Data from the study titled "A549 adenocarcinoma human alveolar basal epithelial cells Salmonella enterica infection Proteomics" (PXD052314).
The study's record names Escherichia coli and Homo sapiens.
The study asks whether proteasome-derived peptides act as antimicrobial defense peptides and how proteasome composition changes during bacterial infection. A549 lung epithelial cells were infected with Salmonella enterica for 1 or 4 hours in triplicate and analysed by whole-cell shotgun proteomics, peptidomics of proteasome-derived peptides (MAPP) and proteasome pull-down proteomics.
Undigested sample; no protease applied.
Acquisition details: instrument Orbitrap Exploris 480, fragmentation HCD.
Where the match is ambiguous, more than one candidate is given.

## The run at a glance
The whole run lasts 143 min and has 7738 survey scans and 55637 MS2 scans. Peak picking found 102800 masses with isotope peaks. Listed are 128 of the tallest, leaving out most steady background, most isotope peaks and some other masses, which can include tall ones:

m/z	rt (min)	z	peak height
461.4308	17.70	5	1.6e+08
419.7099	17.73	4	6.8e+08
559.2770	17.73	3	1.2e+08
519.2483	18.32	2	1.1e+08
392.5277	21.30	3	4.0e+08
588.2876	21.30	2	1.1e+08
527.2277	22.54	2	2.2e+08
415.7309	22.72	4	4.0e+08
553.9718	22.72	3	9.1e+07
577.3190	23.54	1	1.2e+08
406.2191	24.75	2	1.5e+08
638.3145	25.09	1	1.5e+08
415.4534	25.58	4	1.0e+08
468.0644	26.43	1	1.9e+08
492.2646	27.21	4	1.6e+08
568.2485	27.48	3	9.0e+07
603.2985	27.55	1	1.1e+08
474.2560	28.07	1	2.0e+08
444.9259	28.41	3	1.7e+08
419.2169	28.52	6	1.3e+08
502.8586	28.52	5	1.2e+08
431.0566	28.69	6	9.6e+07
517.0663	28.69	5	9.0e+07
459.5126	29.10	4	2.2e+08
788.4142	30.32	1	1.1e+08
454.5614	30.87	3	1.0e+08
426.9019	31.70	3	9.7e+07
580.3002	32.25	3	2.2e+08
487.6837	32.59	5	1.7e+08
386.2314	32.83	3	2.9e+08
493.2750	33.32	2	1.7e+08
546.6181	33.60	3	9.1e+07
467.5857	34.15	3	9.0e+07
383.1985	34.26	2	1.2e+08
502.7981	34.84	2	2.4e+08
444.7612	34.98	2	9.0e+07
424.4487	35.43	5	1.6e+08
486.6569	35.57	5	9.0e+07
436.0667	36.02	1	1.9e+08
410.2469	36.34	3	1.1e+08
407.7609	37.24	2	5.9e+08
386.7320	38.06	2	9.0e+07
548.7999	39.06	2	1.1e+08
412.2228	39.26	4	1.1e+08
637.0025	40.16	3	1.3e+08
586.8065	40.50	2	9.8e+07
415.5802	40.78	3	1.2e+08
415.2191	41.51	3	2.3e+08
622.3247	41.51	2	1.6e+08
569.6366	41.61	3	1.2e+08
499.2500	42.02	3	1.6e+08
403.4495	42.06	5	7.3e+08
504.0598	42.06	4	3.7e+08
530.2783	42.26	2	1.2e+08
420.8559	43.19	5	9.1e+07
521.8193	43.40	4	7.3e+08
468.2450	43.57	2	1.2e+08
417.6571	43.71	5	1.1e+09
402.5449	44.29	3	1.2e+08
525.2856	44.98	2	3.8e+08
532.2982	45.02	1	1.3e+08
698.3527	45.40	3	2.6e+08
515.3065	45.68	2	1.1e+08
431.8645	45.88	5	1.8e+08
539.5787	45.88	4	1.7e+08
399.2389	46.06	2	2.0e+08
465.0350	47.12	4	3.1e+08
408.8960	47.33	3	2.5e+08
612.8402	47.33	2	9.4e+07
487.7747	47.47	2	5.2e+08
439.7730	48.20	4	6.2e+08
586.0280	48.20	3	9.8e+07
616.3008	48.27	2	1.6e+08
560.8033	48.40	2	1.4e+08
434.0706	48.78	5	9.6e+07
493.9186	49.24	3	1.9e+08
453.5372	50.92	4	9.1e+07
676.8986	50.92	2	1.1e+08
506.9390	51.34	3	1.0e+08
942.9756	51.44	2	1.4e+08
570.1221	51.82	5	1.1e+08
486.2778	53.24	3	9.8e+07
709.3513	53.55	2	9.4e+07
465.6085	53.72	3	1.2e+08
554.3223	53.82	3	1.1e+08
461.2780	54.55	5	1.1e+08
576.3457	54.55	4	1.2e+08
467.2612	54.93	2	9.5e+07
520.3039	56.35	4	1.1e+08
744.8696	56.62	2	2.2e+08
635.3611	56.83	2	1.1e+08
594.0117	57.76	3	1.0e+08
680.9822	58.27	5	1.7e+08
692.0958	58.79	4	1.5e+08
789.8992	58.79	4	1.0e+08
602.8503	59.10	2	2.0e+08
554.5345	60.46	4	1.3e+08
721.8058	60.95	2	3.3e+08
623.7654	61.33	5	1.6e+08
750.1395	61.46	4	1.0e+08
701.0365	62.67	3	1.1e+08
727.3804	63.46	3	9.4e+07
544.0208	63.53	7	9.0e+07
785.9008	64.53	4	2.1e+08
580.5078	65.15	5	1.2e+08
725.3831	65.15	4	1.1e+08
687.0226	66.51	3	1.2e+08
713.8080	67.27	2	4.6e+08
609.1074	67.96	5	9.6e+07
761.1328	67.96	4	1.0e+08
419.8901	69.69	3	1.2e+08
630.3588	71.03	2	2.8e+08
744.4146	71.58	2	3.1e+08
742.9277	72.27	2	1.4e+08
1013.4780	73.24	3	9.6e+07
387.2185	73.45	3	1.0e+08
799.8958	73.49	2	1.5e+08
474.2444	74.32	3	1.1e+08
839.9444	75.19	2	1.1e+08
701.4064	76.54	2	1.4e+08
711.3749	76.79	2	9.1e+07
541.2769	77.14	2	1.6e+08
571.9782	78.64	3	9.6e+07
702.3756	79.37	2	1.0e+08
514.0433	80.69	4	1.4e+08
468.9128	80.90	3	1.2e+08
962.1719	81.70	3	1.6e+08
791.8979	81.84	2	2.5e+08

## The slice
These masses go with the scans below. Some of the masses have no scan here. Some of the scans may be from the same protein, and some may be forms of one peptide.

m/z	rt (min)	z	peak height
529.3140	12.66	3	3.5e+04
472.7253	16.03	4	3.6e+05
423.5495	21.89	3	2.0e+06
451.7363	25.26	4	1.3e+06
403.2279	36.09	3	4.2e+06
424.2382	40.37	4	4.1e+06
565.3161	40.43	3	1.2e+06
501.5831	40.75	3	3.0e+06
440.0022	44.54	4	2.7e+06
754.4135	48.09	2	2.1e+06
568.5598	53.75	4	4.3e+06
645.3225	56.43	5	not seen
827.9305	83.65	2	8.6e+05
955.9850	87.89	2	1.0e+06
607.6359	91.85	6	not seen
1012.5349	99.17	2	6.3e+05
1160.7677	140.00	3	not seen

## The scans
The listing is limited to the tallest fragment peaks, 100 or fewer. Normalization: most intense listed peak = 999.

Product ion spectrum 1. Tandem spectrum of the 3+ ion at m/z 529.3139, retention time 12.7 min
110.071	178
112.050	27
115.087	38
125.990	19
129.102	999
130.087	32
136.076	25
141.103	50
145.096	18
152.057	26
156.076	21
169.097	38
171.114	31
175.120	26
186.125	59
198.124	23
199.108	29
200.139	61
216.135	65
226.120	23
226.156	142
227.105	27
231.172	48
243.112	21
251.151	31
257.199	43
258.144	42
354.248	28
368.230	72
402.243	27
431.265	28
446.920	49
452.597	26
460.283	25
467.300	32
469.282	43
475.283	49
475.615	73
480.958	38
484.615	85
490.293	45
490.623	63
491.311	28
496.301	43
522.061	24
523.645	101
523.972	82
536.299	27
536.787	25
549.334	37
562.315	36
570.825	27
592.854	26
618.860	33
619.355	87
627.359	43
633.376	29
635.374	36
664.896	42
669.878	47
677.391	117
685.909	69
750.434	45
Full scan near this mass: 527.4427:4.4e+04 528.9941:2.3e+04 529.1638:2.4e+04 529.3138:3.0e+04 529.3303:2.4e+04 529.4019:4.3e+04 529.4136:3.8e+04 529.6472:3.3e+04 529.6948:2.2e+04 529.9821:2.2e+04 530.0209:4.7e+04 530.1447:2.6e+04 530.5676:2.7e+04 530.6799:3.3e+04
Peptide: not identified

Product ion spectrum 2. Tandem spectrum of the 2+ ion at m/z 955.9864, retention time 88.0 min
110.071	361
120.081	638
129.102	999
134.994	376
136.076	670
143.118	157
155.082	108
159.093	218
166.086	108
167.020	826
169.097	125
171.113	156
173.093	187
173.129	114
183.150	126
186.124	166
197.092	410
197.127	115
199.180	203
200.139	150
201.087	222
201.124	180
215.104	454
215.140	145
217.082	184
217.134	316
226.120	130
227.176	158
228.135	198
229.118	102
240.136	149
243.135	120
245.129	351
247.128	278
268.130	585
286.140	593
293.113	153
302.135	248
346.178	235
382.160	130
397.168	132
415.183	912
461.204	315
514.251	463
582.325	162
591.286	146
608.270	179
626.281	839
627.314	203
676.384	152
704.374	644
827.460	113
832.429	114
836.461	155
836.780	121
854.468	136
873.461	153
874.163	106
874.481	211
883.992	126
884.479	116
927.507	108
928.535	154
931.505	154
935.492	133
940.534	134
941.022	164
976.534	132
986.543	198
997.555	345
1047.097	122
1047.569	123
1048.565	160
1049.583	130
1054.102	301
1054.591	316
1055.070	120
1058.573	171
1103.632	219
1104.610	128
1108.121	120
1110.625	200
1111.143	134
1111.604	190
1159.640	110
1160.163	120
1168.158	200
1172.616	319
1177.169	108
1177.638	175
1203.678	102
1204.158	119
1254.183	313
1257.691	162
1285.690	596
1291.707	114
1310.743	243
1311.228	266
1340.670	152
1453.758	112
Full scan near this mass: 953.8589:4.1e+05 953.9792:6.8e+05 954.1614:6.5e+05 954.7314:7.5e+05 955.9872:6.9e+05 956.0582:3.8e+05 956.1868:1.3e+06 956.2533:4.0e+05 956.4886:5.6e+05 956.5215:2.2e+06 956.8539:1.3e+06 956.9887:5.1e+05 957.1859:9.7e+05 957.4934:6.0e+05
Peptide: GIEPGHIPGTVNIPFTDF (0.90)
What each peak is: y5 = 626.281, b7 = 704.374, imm F = 120.081, b13 = 1285.690, imm H = 110.071, b12 = 1172.616, y5-H2O = 608.270, b11 = 1058.573, a13 = 1257.691, a2 = 143.118, b2 = 171.113, b17++ = 873.461, b6 = 591.286, y3 = 382.160, y1 = 166.086

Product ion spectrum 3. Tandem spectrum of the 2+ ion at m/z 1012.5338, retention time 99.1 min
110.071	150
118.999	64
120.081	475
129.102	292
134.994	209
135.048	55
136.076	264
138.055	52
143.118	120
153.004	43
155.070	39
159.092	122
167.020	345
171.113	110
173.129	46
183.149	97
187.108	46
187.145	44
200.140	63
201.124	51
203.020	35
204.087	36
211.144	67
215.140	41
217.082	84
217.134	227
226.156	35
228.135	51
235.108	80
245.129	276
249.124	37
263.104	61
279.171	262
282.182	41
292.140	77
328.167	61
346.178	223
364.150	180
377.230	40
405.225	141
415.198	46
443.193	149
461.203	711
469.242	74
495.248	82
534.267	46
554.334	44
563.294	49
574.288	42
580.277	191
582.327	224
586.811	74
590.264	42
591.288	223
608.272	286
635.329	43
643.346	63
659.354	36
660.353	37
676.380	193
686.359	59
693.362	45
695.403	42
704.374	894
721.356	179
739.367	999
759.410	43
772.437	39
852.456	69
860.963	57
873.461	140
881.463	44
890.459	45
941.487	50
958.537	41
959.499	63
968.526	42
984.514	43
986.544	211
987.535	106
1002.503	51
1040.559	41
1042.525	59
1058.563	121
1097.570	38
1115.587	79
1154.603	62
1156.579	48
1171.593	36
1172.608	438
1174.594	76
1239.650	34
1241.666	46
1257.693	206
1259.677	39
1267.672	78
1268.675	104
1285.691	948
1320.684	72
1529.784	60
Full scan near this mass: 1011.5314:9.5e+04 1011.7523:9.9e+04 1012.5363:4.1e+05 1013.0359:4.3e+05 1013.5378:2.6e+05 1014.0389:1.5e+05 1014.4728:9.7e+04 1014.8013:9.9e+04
Relative to scan 2, the neutral mass is about 113.09 Da heavier. Recurring here: scan 2's b2, b6, b7, b11, b12 and b13. Moved by the same mass: scan 2's y3 to 495.248 (y4 here), y5 to 739.367 (y6 here).
Peptide: GIEPGHIPGTVNIPFTDFL (0.90)
What each peak is: y6 = 739.367, b13 = 1285.691, b7 = 704.374, int. PFTD = 461.203, imm F = 120.081, b12 = 1172.608, int. PFTDF = 608.272, int. PF = 245.129, y2 = 279.171, int. PF-CO = 217.134, int. PGTVNI = 582.327, b6 = 591.288, int. PFT = 346.178, a13 = 1257.693, a7 = 676.380, int. FTD = 364.150, y6-H2O = 721.356, imm H = 110.071, int. PGHI = 405.225, b11 = 1058.563, a2 = 143.118, b2 = 171.113, b13-NH3 = 1268.675, int. IP-CO = 183.149, int. TD = 217.082, y4 = 495.248, int. DF-CO = 235.108, b13-H2O = 1267.672, int. PGH = 292.140, int. PGTVN = 469.242, b12++ = 586.811, y12 = 1320.684, y7 = 852.456, int. IP = 211.144, b13++ = 643.346, int. NI-CO = 200.140, b10 = 959.499, b12-H2O = 1154.603, int. PFT-H2O = 328.167, int. DF = 263.104, b7-H2O = 686.359, int. TV = 201.124, int. NI = 228.135, b10-H2O = 941.487, a6 = 563.294, int. TV-CO = 173.129, b11-H2O = 1040.559, int. FT = 249.124

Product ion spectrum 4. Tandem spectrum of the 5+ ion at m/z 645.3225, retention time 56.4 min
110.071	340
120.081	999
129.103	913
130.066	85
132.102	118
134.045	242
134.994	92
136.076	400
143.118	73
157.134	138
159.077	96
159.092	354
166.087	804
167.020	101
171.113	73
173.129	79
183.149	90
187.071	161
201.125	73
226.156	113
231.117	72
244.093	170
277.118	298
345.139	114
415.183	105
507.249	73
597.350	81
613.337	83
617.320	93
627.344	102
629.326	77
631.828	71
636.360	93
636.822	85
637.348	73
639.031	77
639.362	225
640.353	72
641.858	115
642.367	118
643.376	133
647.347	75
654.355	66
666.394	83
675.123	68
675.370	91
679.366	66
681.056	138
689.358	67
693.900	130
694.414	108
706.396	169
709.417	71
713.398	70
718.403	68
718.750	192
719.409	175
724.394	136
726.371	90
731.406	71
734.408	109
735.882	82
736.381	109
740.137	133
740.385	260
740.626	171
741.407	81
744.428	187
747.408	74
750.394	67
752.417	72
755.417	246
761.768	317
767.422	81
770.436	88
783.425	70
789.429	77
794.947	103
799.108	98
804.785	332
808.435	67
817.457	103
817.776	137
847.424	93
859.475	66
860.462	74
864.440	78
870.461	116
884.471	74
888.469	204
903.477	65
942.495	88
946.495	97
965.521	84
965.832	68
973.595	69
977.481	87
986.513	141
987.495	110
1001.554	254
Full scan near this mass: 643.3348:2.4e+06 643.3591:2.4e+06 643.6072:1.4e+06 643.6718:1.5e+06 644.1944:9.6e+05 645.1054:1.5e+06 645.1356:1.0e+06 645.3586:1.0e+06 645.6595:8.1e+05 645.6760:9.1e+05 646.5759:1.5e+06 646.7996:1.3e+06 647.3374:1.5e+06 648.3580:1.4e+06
Peptide: unknown

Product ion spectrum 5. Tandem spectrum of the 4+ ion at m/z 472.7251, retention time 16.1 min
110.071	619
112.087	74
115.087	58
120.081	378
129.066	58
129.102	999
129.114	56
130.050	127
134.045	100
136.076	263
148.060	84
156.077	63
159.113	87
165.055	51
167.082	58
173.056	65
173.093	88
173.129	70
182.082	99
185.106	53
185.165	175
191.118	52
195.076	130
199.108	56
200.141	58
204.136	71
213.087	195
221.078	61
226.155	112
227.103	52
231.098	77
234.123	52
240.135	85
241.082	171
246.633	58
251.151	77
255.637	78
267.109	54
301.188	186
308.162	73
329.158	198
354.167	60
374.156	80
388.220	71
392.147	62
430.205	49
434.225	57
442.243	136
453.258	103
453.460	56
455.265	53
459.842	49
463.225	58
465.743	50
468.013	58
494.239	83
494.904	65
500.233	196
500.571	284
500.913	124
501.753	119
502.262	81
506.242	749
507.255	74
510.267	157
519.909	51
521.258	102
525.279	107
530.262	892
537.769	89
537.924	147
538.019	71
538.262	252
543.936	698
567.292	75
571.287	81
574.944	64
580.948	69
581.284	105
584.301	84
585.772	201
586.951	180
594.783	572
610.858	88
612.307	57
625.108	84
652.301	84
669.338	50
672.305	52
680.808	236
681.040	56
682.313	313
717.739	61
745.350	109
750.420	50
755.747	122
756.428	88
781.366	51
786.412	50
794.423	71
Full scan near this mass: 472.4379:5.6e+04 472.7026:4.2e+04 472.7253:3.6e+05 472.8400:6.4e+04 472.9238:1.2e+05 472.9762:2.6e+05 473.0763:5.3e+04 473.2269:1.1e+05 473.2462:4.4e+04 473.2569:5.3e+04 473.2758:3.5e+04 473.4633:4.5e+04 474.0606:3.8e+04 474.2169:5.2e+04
Peptide: EELRGDEGTRSQRPEE (0.99)
What each peak is: y4 = 530.262, y13+++ = 506.242, y14+++ = 543.936, y10++ = 594.783, b6-H2O = 682.313, y12++ = 680.808, int. RGD = 329.158, y15+++ = 586.951, b2-H2O = 241.082, b4-H2O = 510.267, int. LRGD = 442.243, y1-H2O = 130.050, y8++ = 501.753, y6 = 745.350, b15+++ isotope = 581.284, y9-H2O++ = 521.258, y1 = 148.060, y11++ = 652.301, y3 = 374.156, b4-H2O++ = 255.637, a2 = 231.098, b5-H2O = 567.292, imm R-NH3 = 112.087, b15+++ = 580.948, b3-H2O = 354.167, imm R = 129.114

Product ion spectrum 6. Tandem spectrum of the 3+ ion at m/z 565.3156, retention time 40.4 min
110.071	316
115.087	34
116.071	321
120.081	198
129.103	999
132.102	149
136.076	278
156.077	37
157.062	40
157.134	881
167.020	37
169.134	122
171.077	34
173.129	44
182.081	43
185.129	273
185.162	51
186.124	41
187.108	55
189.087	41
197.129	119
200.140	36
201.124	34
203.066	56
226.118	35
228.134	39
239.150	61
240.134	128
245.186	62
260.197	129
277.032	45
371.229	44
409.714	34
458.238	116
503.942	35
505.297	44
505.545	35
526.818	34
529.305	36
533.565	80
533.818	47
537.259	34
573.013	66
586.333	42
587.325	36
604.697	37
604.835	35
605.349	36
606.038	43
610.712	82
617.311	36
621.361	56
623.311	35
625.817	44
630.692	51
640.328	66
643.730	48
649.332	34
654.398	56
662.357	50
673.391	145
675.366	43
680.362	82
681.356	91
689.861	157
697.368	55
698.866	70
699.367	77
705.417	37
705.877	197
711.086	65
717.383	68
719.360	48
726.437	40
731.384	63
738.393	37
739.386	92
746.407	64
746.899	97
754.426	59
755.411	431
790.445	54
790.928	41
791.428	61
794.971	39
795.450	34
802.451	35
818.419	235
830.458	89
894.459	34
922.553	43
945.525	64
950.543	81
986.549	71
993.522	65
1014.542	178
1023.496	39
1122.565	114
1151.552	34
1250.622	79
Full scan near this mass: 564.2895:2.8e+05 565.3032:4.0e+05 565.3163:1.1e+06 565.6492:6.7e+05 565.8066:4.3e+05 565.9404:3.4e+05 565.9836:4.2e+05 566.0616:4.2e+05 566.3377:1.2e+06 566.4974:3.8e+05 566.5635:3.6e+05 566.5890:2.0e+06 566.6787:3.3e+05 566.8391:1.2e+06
Peptide: AIVSDRKMIYEQKI (0.99)
What each peak is: a2 = 157.134, y12++ = 755.411, imm Y = 136.076, b2 = 185.129, y11++ = 705.877, y1 = 132.102, y2 = 260.197, int. VSDR = 458.238, y12-NH3++ = 746.899, y5 = 680.362, y12-H2O++ = 746.407, y11-NH3++ = 697.368, y10++ = 662.357, b4 = 371.229, y12+++ = 503.942

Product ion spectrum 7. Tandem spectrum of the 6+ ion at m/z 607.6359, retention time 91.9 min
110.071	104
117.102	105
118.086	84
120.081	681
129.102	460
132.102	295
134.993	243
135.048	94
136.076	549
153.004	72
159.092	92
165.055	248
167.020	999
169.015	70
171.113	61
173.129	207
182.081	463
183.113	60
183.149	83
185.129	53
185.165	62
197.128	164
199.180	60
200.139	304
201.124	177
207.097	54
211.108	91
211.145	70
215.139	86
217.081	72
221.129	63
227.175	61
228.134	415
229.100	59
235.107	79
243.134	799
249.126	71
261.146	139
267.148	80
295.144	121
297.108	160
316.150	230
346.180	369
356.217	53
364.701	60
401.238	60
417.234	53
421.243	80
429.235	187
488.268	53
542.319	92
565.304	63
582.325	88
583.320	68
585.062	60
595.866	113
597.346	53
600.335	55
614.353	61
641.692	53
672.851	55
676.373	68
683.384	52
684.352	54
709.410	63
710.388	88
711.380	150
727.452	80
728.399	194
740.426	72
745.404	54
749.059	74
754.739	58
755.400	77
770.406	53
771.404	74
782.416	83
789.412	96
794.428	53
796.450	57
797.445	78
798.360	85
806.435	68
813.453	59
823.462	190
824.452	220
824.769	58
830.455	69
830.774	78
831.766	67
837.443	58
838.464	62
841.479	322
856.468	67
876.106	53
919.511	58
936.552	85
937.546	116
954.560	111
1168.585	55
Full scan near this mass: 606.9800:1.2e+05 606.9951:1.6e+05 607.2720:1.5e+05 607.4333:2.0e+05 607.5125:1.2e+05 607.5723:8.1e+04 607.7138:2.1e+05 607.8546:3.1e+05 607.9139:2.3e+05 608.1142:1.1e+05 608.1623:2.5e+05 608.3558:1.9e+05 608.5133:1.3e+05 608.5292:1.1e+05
Peptide: not identified

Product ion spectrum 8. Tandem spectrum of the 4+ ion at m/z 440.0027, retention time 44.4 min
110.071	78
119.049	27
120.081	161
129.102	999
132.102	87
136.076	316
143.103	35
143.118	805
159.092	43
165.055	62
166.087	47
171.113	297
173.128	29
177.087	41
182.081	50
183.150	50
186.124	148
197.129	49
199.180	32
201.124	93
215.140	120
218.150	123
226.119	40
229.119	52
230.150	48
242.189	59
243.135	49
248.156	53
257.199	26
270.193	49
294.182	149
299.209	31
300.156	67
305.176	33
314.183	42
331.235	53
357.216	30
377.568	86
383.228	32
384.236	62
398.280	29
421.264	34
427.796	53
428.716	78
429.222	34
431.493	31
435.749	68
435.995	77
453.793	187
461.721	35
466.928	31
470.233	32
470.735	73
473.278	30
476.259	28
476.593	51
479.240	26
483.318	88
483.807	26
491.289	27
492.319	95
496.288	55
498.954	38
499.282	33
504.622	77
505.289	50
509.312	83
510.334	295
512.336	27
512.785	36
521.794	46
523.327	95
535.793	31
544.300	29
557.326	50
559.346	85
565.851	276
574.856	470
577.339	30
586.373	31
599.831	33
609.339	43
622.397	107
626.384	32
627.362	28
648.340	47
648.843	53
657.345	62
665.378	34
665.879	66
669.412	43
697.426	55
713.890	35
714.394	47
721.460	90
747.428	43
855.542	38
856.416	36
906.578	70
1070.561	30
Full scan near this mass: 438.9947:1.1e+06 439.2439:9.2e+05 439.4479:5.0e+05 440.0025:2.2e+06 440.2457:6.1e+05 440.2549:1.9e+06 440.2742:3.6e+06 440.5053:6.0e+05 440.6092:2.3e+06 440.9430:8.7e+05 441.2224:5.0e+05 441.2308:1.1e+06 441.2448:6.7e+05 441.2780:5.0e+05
Peptide: RLNKDNDTLKDLLKA (0.99)
What each peak is: y2 = 218.150, y2-NH3 = 201.124, y5 = 559.346, b7++ = 428.716, parent-NH3++++ = 435.749, b11++ = 657.345, b3 = 384.236, b11-H2O++ isotope = 648.843, b4-NH3++ = 248.156, y3 = 331.235, b2 = 270.193, b12++ isotope = 714.394, b11-H2O++ = 648.340, b5++ = 314.183, b12++ = 713.890, b5-H2O++ = 305.176, b10++ = 599.831, b8-H2O++ = 470.233, b9 = 1070.561, b5 = 627.362, b12+++ = 476.259, b4 = 512.336, b8++ = 479.240

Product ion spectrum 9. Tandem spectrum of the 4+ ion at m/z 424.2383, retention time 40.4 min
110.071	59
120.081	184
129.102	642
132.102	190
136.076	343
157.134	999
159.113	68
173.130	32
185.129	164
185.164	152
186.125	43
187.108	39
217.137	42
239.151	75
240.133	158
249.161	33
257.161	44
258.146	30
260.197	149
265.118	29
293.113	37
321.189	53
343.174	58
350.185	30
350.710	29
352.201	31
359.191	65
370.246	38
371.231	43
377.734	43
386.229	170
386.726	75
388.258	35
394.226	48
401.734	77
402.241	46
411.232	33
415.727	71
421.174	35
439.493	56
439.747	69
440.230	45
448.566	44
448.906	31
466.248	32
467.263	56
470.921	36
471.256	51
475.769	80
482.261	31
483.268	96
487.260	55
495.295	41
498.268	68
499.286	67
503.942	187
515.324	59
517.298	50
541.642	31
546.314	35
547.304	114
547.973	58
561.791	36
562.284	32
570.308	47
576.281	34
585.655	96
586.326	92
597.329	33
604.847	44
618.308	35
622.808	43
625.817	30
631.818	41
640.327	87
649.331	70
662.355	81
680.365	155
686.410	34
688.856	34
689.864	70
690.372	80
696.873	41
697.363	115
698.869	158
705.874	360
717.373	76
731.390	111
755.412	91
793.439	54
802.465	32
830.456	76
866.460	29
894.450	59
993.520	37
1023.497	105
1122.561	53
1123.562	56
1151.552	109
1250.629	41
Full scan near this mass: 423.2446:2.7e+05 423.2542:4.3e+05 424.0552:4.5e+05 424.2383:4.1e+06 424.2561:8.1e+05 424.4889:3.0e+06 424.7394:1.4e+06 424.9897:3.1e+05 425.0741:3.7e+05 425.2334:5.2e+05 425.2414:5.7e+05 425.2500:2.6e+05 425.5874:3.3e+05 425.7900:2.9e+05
The same neutral mass as scan 6, in a different charge state and at about the same time. Recurring here: scan 6's b4, y1, y2, y5, y10++, y11++, y12++ and y12+++.
Peptide: AIVSDRKMIYEQKI (0.99)
What each peak is: a2 = 157.134, y11++ = 705.874, imm Y = 136.076, y1 = 132.102, y12+++ = 503.942, b2 = 185.129, y5 = 680.365, y2 = 260.197, y11-NH3++ = 697.363, y12++ = 755.412, y10++ = 662.355, y4-H2O = 499.286, int. SDRK = 487.260, y6 = 793.439, y11+++ isotope = 471.256, y4 = 517.298, y9++ = 604.847, b4 = 371.231, y11-H2O++ = 696.873, y3-H2O = 370.246, y11+++ = 470.921, int. YEQ = 421.174, y3 = 388.258, y13+++ = 541.642

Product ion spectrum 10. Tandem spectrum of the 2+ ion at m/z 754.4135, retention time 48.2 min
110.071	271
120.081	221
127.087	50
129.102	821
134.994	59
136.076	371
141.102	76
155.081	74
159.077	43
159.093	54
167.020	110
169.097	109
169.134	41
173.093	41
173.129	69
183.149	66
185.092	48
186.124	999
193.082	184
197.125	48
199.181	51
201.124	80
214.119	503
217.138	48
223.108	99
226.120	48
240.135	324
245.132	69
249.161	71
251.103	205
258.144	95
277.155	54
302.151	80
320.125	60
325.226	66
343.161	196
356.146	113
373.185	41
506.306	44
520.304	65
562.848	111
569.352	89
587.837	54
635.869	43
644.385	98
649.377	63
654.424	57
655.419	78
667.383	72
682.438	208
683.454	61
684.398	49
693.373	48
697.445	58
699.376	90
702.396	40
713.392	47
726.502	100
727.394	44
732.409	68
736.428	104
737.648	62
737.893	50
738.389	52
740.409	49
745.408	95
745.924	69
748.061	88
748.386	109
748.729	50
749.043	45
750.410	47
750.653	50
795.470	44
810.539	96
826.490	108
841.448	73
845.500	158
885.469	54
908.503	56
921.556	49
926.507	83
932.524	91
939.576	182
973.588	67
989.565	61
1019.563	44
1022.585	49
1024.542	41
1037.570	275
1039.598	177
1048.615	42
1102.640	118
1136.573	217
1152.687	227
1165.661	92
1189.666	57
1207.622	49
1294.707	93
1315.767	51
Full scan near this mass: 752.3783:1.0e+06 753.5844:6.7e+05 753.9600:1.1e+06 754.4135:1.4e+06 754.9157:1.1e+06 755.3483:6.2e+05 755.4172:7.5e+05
Peptide: NVEKPVKMLIYSS (0.99)
What each peak is: a2 = 186.124, b2 = 214.119, imm Y = 136.076, y9 = 1037.570, b10 = 1152.687, b3 = 343.161, y2 = 193.082, b9 = 1039.598, y3 = 356.146, parent-H2O++ = 745.408, y11 = 1294.707, y10 = 1165.661, int. PVKML = 569.352, b8 = 926.507, y7 = 841.448, b6 = 667.383, int. KPV = 325.226, b9++ = 520.304, b8-H2O = 908.503, b12-NH3++ = 693.373, b7 = 795.470, y9-H2O = 1019.563

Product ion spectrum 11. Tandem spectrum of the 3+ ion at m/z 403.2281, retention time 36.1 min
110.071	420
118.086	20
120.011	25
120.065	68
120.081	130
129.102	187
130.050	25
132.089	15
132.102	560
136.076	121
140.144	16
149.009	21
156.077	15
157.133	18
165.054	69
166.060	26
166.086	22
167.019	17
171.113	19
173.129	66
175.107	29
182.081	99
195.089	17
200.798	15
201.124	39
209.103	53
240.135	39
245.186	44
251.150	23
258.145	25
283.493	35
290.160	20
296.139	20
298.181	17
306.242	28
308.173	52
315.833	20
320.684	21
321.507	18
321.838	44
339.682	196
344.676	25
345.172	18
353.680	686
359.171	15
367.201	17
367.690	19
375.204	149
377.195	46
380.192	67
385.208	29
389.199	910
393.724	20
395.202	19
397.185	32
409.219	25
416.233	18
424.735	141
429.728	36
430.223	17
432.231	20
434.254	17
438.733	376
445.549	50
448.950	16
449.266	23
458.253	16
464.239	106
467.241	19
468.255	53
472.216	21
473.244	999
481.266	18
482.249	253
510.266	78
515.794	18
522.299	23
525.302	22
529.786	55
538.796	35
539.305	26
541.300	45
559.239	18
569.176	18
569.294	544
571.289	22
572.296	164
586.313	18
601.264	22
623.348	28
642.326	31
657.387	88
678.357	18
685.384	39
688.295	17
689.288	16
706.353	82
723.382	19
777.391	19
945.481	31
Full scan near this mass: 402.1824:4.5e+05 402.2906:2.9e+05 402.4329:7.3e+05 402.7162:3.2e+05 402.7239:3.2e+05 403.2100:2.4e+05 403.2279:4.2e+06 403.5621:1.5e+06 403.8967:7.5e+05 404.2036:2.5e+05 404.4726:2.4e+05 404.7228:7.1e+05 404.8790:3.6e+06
Peptide: RAFGHHAVSLL (0.99)
What each peak is: b9-H2O++ = 473.244, b7++ = 389.199, b6++ = 353.680, y1 = 132.102, b5 = 569.294, imm H = 110.071, b8++ = 438.733, b9++ = 482.249, imm F = 120.081, b6 = 706.353, b7-H2O++ = 380.192, int. SL-CO = 173.129, b10-H2O++ = 529.786, int. HA = 209.103, int. HAV = 308.173, a5 = 541.300, y2 = 245.186, int. SL = 201.124, int. AVS-H2O = 240.135, b8-H2O++ = 429.728, b10++ = 538.796, b9-H2O = 945.481, b6-H2O++ = 344.676, int. AVS = 258.145, b4 = 432.231, int. AV = 171.113, int. HAVS = 395.202, b7 = 777.391, a6 = 678.357, b8-NH3++ = 430.223, int. GH = 195.089

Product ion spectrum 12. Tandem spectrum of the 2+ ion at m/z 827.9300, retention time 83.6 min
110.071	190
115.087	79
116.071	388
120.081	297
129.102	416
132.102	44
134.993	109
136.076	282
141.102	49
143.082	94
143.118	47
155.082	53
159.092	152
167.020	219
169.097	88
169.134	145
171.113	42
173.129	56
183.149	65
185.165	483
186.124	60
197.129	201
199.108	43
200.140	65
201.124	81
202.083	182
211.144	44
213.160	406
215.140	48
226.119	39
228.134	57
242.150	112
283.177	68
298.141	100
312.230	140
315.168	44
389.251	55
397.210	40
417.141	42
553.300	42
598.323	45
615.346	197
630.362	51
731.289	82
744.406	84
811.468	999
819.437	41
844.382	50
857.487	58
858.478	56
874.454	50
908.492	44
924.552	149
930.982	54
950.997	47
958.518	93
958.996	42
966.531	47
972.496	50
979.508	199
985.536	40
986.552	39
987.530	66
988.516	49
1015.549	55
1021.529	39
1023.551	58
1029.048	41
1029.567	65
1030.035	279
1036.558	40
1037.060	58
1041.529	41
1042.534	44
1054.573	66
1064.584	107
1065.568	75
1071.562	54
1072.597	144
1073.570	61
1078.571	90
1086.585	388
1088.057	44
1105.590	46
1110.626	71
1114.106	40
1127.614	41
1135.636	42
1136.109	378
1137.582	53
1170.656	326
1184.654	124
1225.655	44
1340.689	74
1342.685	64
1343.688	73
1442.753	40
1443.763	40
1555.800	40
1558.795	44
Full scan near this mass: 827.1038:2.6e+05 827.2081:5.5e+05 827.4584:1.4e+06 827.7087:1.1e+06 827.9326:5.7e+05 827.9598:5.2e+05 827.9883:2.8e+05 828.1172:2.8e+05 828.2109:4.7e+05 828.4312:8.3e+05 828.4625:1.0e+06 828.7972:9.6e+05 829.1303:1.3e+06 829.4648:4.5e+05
Peptide: SNIDDWIPVPELRT (0.90)
What each peak is: y7 = 811.468, y5 = 615.346, b2 = 202.083, imm W = 159.092, y8 = 924.552, b3-NH3 = 298.141, b6 = 731.289, y11 = 1340.689, y9 = 1110.626, y3 = 389.251, b7 = 844.382, y5-NH3 = 598.323, b3 = 315.168, y10 = 1225.655, int. DDW = 417.141

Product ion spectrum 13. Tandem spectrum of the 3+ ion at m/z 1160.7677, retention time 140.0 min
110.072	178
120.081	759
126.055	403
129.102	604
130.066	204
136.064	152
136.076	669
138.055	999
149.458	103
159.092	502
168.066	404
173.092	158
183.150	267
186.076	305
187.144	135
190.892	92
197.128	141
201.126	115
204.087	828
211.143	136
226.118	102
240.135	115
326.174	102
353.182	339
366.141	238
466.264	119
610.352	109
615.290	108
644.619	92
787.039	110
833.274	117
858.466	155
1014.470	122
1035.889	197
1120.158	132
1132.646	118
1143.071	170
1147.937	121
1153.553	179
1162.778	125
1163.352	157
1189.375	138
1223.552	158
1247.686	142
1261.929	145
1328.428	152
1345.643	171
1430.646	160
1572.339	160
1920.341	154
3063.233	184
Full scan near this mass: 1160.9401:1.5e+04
Peptide: no peptide assigned

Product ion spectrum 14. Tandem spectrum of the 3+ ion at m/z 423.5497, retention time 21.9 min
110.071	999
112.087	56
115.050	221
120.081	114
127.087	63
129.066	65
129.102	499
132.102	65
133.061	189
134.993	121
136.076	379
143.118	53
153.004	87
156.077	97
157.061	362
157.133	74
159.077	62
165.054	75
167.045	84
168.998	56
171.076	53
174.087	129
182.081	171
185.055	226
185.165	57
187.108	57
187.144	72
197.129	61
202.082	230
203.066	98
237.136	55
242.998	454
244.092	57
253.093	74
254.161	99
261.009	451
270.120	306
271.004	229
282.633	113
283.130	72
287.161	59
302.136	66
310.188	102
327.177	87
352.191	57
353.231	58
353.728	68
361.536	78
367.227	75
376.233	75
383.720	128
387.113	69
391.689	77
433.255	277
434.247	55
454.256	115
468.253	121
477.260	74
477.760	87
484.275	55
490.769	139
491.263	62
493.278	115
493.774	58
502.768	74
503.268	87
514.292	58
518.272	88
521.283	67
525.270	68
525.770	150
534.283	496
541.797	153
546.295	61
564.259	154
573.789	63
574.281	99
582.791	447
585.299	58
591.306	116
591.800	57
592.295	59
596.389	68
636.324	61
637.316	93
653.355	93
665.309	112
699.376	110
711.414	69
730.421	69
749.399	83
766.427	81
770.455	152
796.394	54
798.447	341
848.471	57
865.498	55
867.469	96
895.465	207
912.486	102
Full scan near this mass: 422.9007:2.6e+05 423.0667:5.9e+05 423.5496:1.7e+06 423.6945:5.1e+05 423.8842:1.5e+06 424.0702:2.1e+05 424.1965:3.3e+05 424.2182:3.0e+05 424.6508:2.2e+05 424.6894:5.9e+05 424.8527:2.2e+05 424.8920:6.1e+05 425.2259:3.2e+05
Peptide: SNSDVIRQVHN (0.99)
What each peak is: imm H = 110.071, y9++ = 534.283, y10-NH3++ = 582.791, y2 = 270.120, y7++ = 433.255, b2 = 202.082, b2-NH3 = 185.055, y1-H2O = 115.050, y1 = 133.061, y9-NH3++ = 525.770, y8++ = 490.769, a2 = 174.087, y6++ = 383.720, y10++ = 591.306, y5 = 653.355, y5++ = 327.177, y6-NH3 = 749.399, y6 = 766.427, y2-NH3 = 253.093, b4-NH3 = 387.113, int. SDV = 302.136, b9-H2O++ = 491.263, y5-NH3 = 636.324, y7-NH3 = 848.471, imm R-NH3 = 112.087, y7 = 865.498

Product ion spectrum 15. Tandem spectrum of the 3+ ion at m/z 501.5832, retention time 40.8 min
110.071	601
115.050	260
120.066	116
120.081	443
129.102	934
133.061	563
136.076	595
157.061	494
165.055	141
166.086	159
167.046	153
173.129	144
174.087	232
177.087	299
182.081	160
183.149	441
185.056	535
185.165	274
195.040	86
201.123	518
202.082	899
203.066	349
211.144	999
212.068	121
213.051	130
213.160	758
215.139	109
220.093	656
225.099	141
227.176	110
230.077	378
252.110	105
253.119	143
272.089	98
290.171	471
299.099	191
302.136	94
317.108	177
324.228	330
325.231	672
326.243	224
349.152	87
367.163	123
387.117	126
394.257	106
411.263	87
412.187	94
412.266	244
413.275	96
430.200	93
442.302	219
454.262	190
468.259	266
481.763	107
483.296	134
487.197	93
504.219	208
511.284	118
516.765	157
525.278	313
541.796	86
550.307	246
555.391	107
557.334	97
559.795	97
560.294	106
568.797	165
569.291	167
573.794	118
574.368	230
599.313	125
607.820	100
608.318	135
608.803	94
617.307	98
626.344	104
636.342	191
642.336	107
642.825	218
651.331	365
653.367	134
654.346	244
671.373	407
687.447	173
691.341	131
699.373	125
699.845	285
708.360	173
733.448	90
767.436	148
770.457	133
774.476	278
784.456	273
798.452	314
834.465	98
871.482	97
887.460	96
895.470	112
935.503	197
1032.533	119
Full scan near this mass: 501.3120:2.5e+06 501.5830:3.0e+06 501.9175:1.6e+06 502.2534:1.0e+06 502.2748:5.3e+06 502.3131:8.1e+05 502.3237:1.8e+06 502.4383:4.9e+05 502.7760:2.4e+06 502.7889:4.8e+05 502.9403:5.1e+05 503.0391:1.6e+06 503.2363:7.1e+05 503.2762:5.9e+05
Compared with scan 14, the neutral mass is about 234.10 Da heavier. The peaks in common include scan 14's b2. Shifted by that mass, divided by the ion's charge: scan 14's y1 to 367.163 (y3 here), y2 to 504.219 (y4 here), y5 to 887.460 (y7 here), y7++ to 550.307 (y9++ here), y8++ to 607.820 (y10++ here).
Peptide: SNSDVIRQVHNSF (0.99)
What each peak is: b2 = 202.082, imm H = 110.071, b2-NH3 = 185.056, imm F = 120.081, y11++ = 651.331, y12-NH3++ = 699.845, y9++ = 550.307, a2 = 174.087, y11-NH3++ = 642.825, y4 = 504.219, int. NSD-H2O = 299.099, int. NSD = 317.108, y12++ = 708.360, b10++ = 568.797, y1 = 166.086, y2 = 253.119, y10++ isotope = 608.318, b4-NH3 = 387.117, y10-NH3++ = 599.313, y3 = 367.163, y11-H2O++ = 642.336, b10-H2O++ isotope = 560.294, y10++ = 607.820, b3-NH3 = 272.089, b11-NH3++ = 617.307, b10-H2O++ = 559.795, y7 = 887.460, int. SDV = 302.136, y4-NH3 = 487.197, y3-H2O = 349.152, y9-NH3++ = 541.796

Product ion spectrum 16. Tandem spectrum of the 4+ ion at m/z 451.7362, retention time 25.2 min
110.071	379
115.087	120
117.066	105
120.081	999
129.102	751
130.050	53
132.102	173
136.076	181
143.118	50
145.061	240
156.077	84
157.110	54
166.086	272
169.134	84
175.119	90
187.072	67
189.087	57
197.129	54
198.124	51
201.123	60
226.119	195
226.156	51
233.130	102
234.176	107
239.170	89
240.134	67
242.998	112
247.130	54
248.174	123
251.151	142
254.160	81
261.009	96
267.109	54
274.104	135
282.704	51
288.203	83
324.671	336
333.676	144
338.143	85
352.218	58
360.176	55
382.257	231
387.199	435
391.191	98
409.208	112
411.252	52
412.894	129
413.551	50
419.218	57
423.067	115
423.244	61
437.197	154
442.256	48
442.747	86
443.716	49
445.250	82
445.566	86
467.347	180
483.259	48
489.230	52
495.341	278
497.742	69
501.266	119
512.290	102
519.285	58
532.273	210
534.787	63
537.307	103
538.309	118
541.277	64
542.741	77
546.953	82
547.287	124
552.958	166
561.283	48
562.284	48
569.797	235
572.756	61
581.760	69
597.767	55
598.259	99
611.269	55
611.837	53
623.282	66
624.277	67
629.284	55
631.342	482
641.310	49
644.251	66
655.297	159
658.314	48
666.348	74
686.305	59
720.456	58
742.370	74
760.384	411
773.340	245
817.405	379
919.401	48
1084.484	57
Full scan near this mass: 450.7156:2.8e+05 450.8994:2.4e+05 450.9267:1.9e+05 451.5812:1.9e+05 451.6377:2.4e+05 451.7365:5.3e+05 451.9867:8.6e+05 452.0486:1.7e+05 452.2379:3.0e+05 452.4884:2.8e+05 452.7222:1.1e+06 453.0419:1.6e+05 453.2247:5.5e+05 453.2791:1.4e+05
Peptide: RPKLPQTSDDEKKDF (0.99)
What each peak is: imm F = 120.081, y5-H2O++ = 324.671, b4 = 495.341, y1 = 166.086, b10++ = 569.797, b3 = 382.257, a4 = 467.347, y11++ = 655.297, y11+++ = 437.197, y5++ = 333.676, b14+++ isotope = 547.287, b4++ = 248.174, int. DEKK = 501.266, y3 = 409.208, y4 = 537.307, b9++ = 512.290, y10-NH3++ = 598.259, y6++ = 391.191, b4-H2O++ = 239.170, b14+++ = 546.953, b2 = 254.160, y9++ = 542.741, y5 = 666.348, int. PQTSDD = 644.251, y4-H2O = 519.285, b6-NH3++ = 352.218, b6 = 720.456, y9 = 1084.484, y10-H2O++ = 597.767, b7++ = 411.252, b10-NH3++ = 561.283
Likely interfering peptide: SGEVREDL, charge 2, m/z 452.72; its peaks: y1 = 132.102, b2 = 145.061, y2 = 247.130, b3 = 274.104, y4 = 532.273, y5 = 631.342, b6 = 658.314, y6 = 760.384, b7 = 773.340, y7 = 817.405

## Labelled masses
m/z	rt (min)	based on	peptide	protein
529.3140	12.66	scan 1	unknown	-
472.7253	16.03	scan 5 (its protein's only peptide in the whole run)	EELRGDEGTRSQRPEE	NT5DC1 (rests on one peptide)
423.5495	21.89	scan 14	SNSDVIRQVHN	UCHL5
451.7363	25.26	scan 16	RPKLPQTSDDEKKDF	SLIRP
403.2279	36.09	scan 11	RAFGHHAVSLL	MPST
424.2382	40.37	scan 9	AIVSDRKMIYEQKI	UCHL5
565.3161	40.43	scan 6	AIVSDRKMIYEQKI	UCHL5
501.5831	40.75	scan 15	SNSDVIRQVHNSF	UCHL5
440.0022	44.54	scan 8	RLNKDNDTLKDLLKA	GORASP2
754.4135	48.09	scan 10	NVEKPVKMLIYSS	GORASP2
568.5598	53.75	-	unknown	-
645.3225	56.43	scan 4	unknown	-
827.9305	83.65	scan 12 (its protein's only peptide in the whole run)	SNIDDWIPVPELRT	IVNS1ABP (rests on one peptide)
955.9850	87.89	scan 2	GIEPGHIPGTVNIPFTDF	MPST
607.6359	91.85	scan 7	unknown	-
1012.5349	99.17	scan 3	GIEPGHIPGTVNIPFTDFL	MPST
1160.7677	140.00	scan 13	unknown	-

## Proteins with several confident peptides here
- Scans 2, 3 and 11: 3 peptides of 3-mercaptopyruvate sulfurtransferase (MPST, P25325). These scans cover residues 118-128 and 199-217 of its 297 residues.
- Scans 6, 9, 14 and 15: 3 peptides of Ubiquitin carboxyl-terminal hydrolase isozyme L5 (UCHL5, Q9Y5K5). These scans cover residues 131-143 and 222-235 of its 329 residues.
- Scans 8 and 10: 2 peptides of Golgi reassembly-stacking protein 2 (GORASP2, Q9H8Y8). These scans cover residues 47-74 of its 452 residues.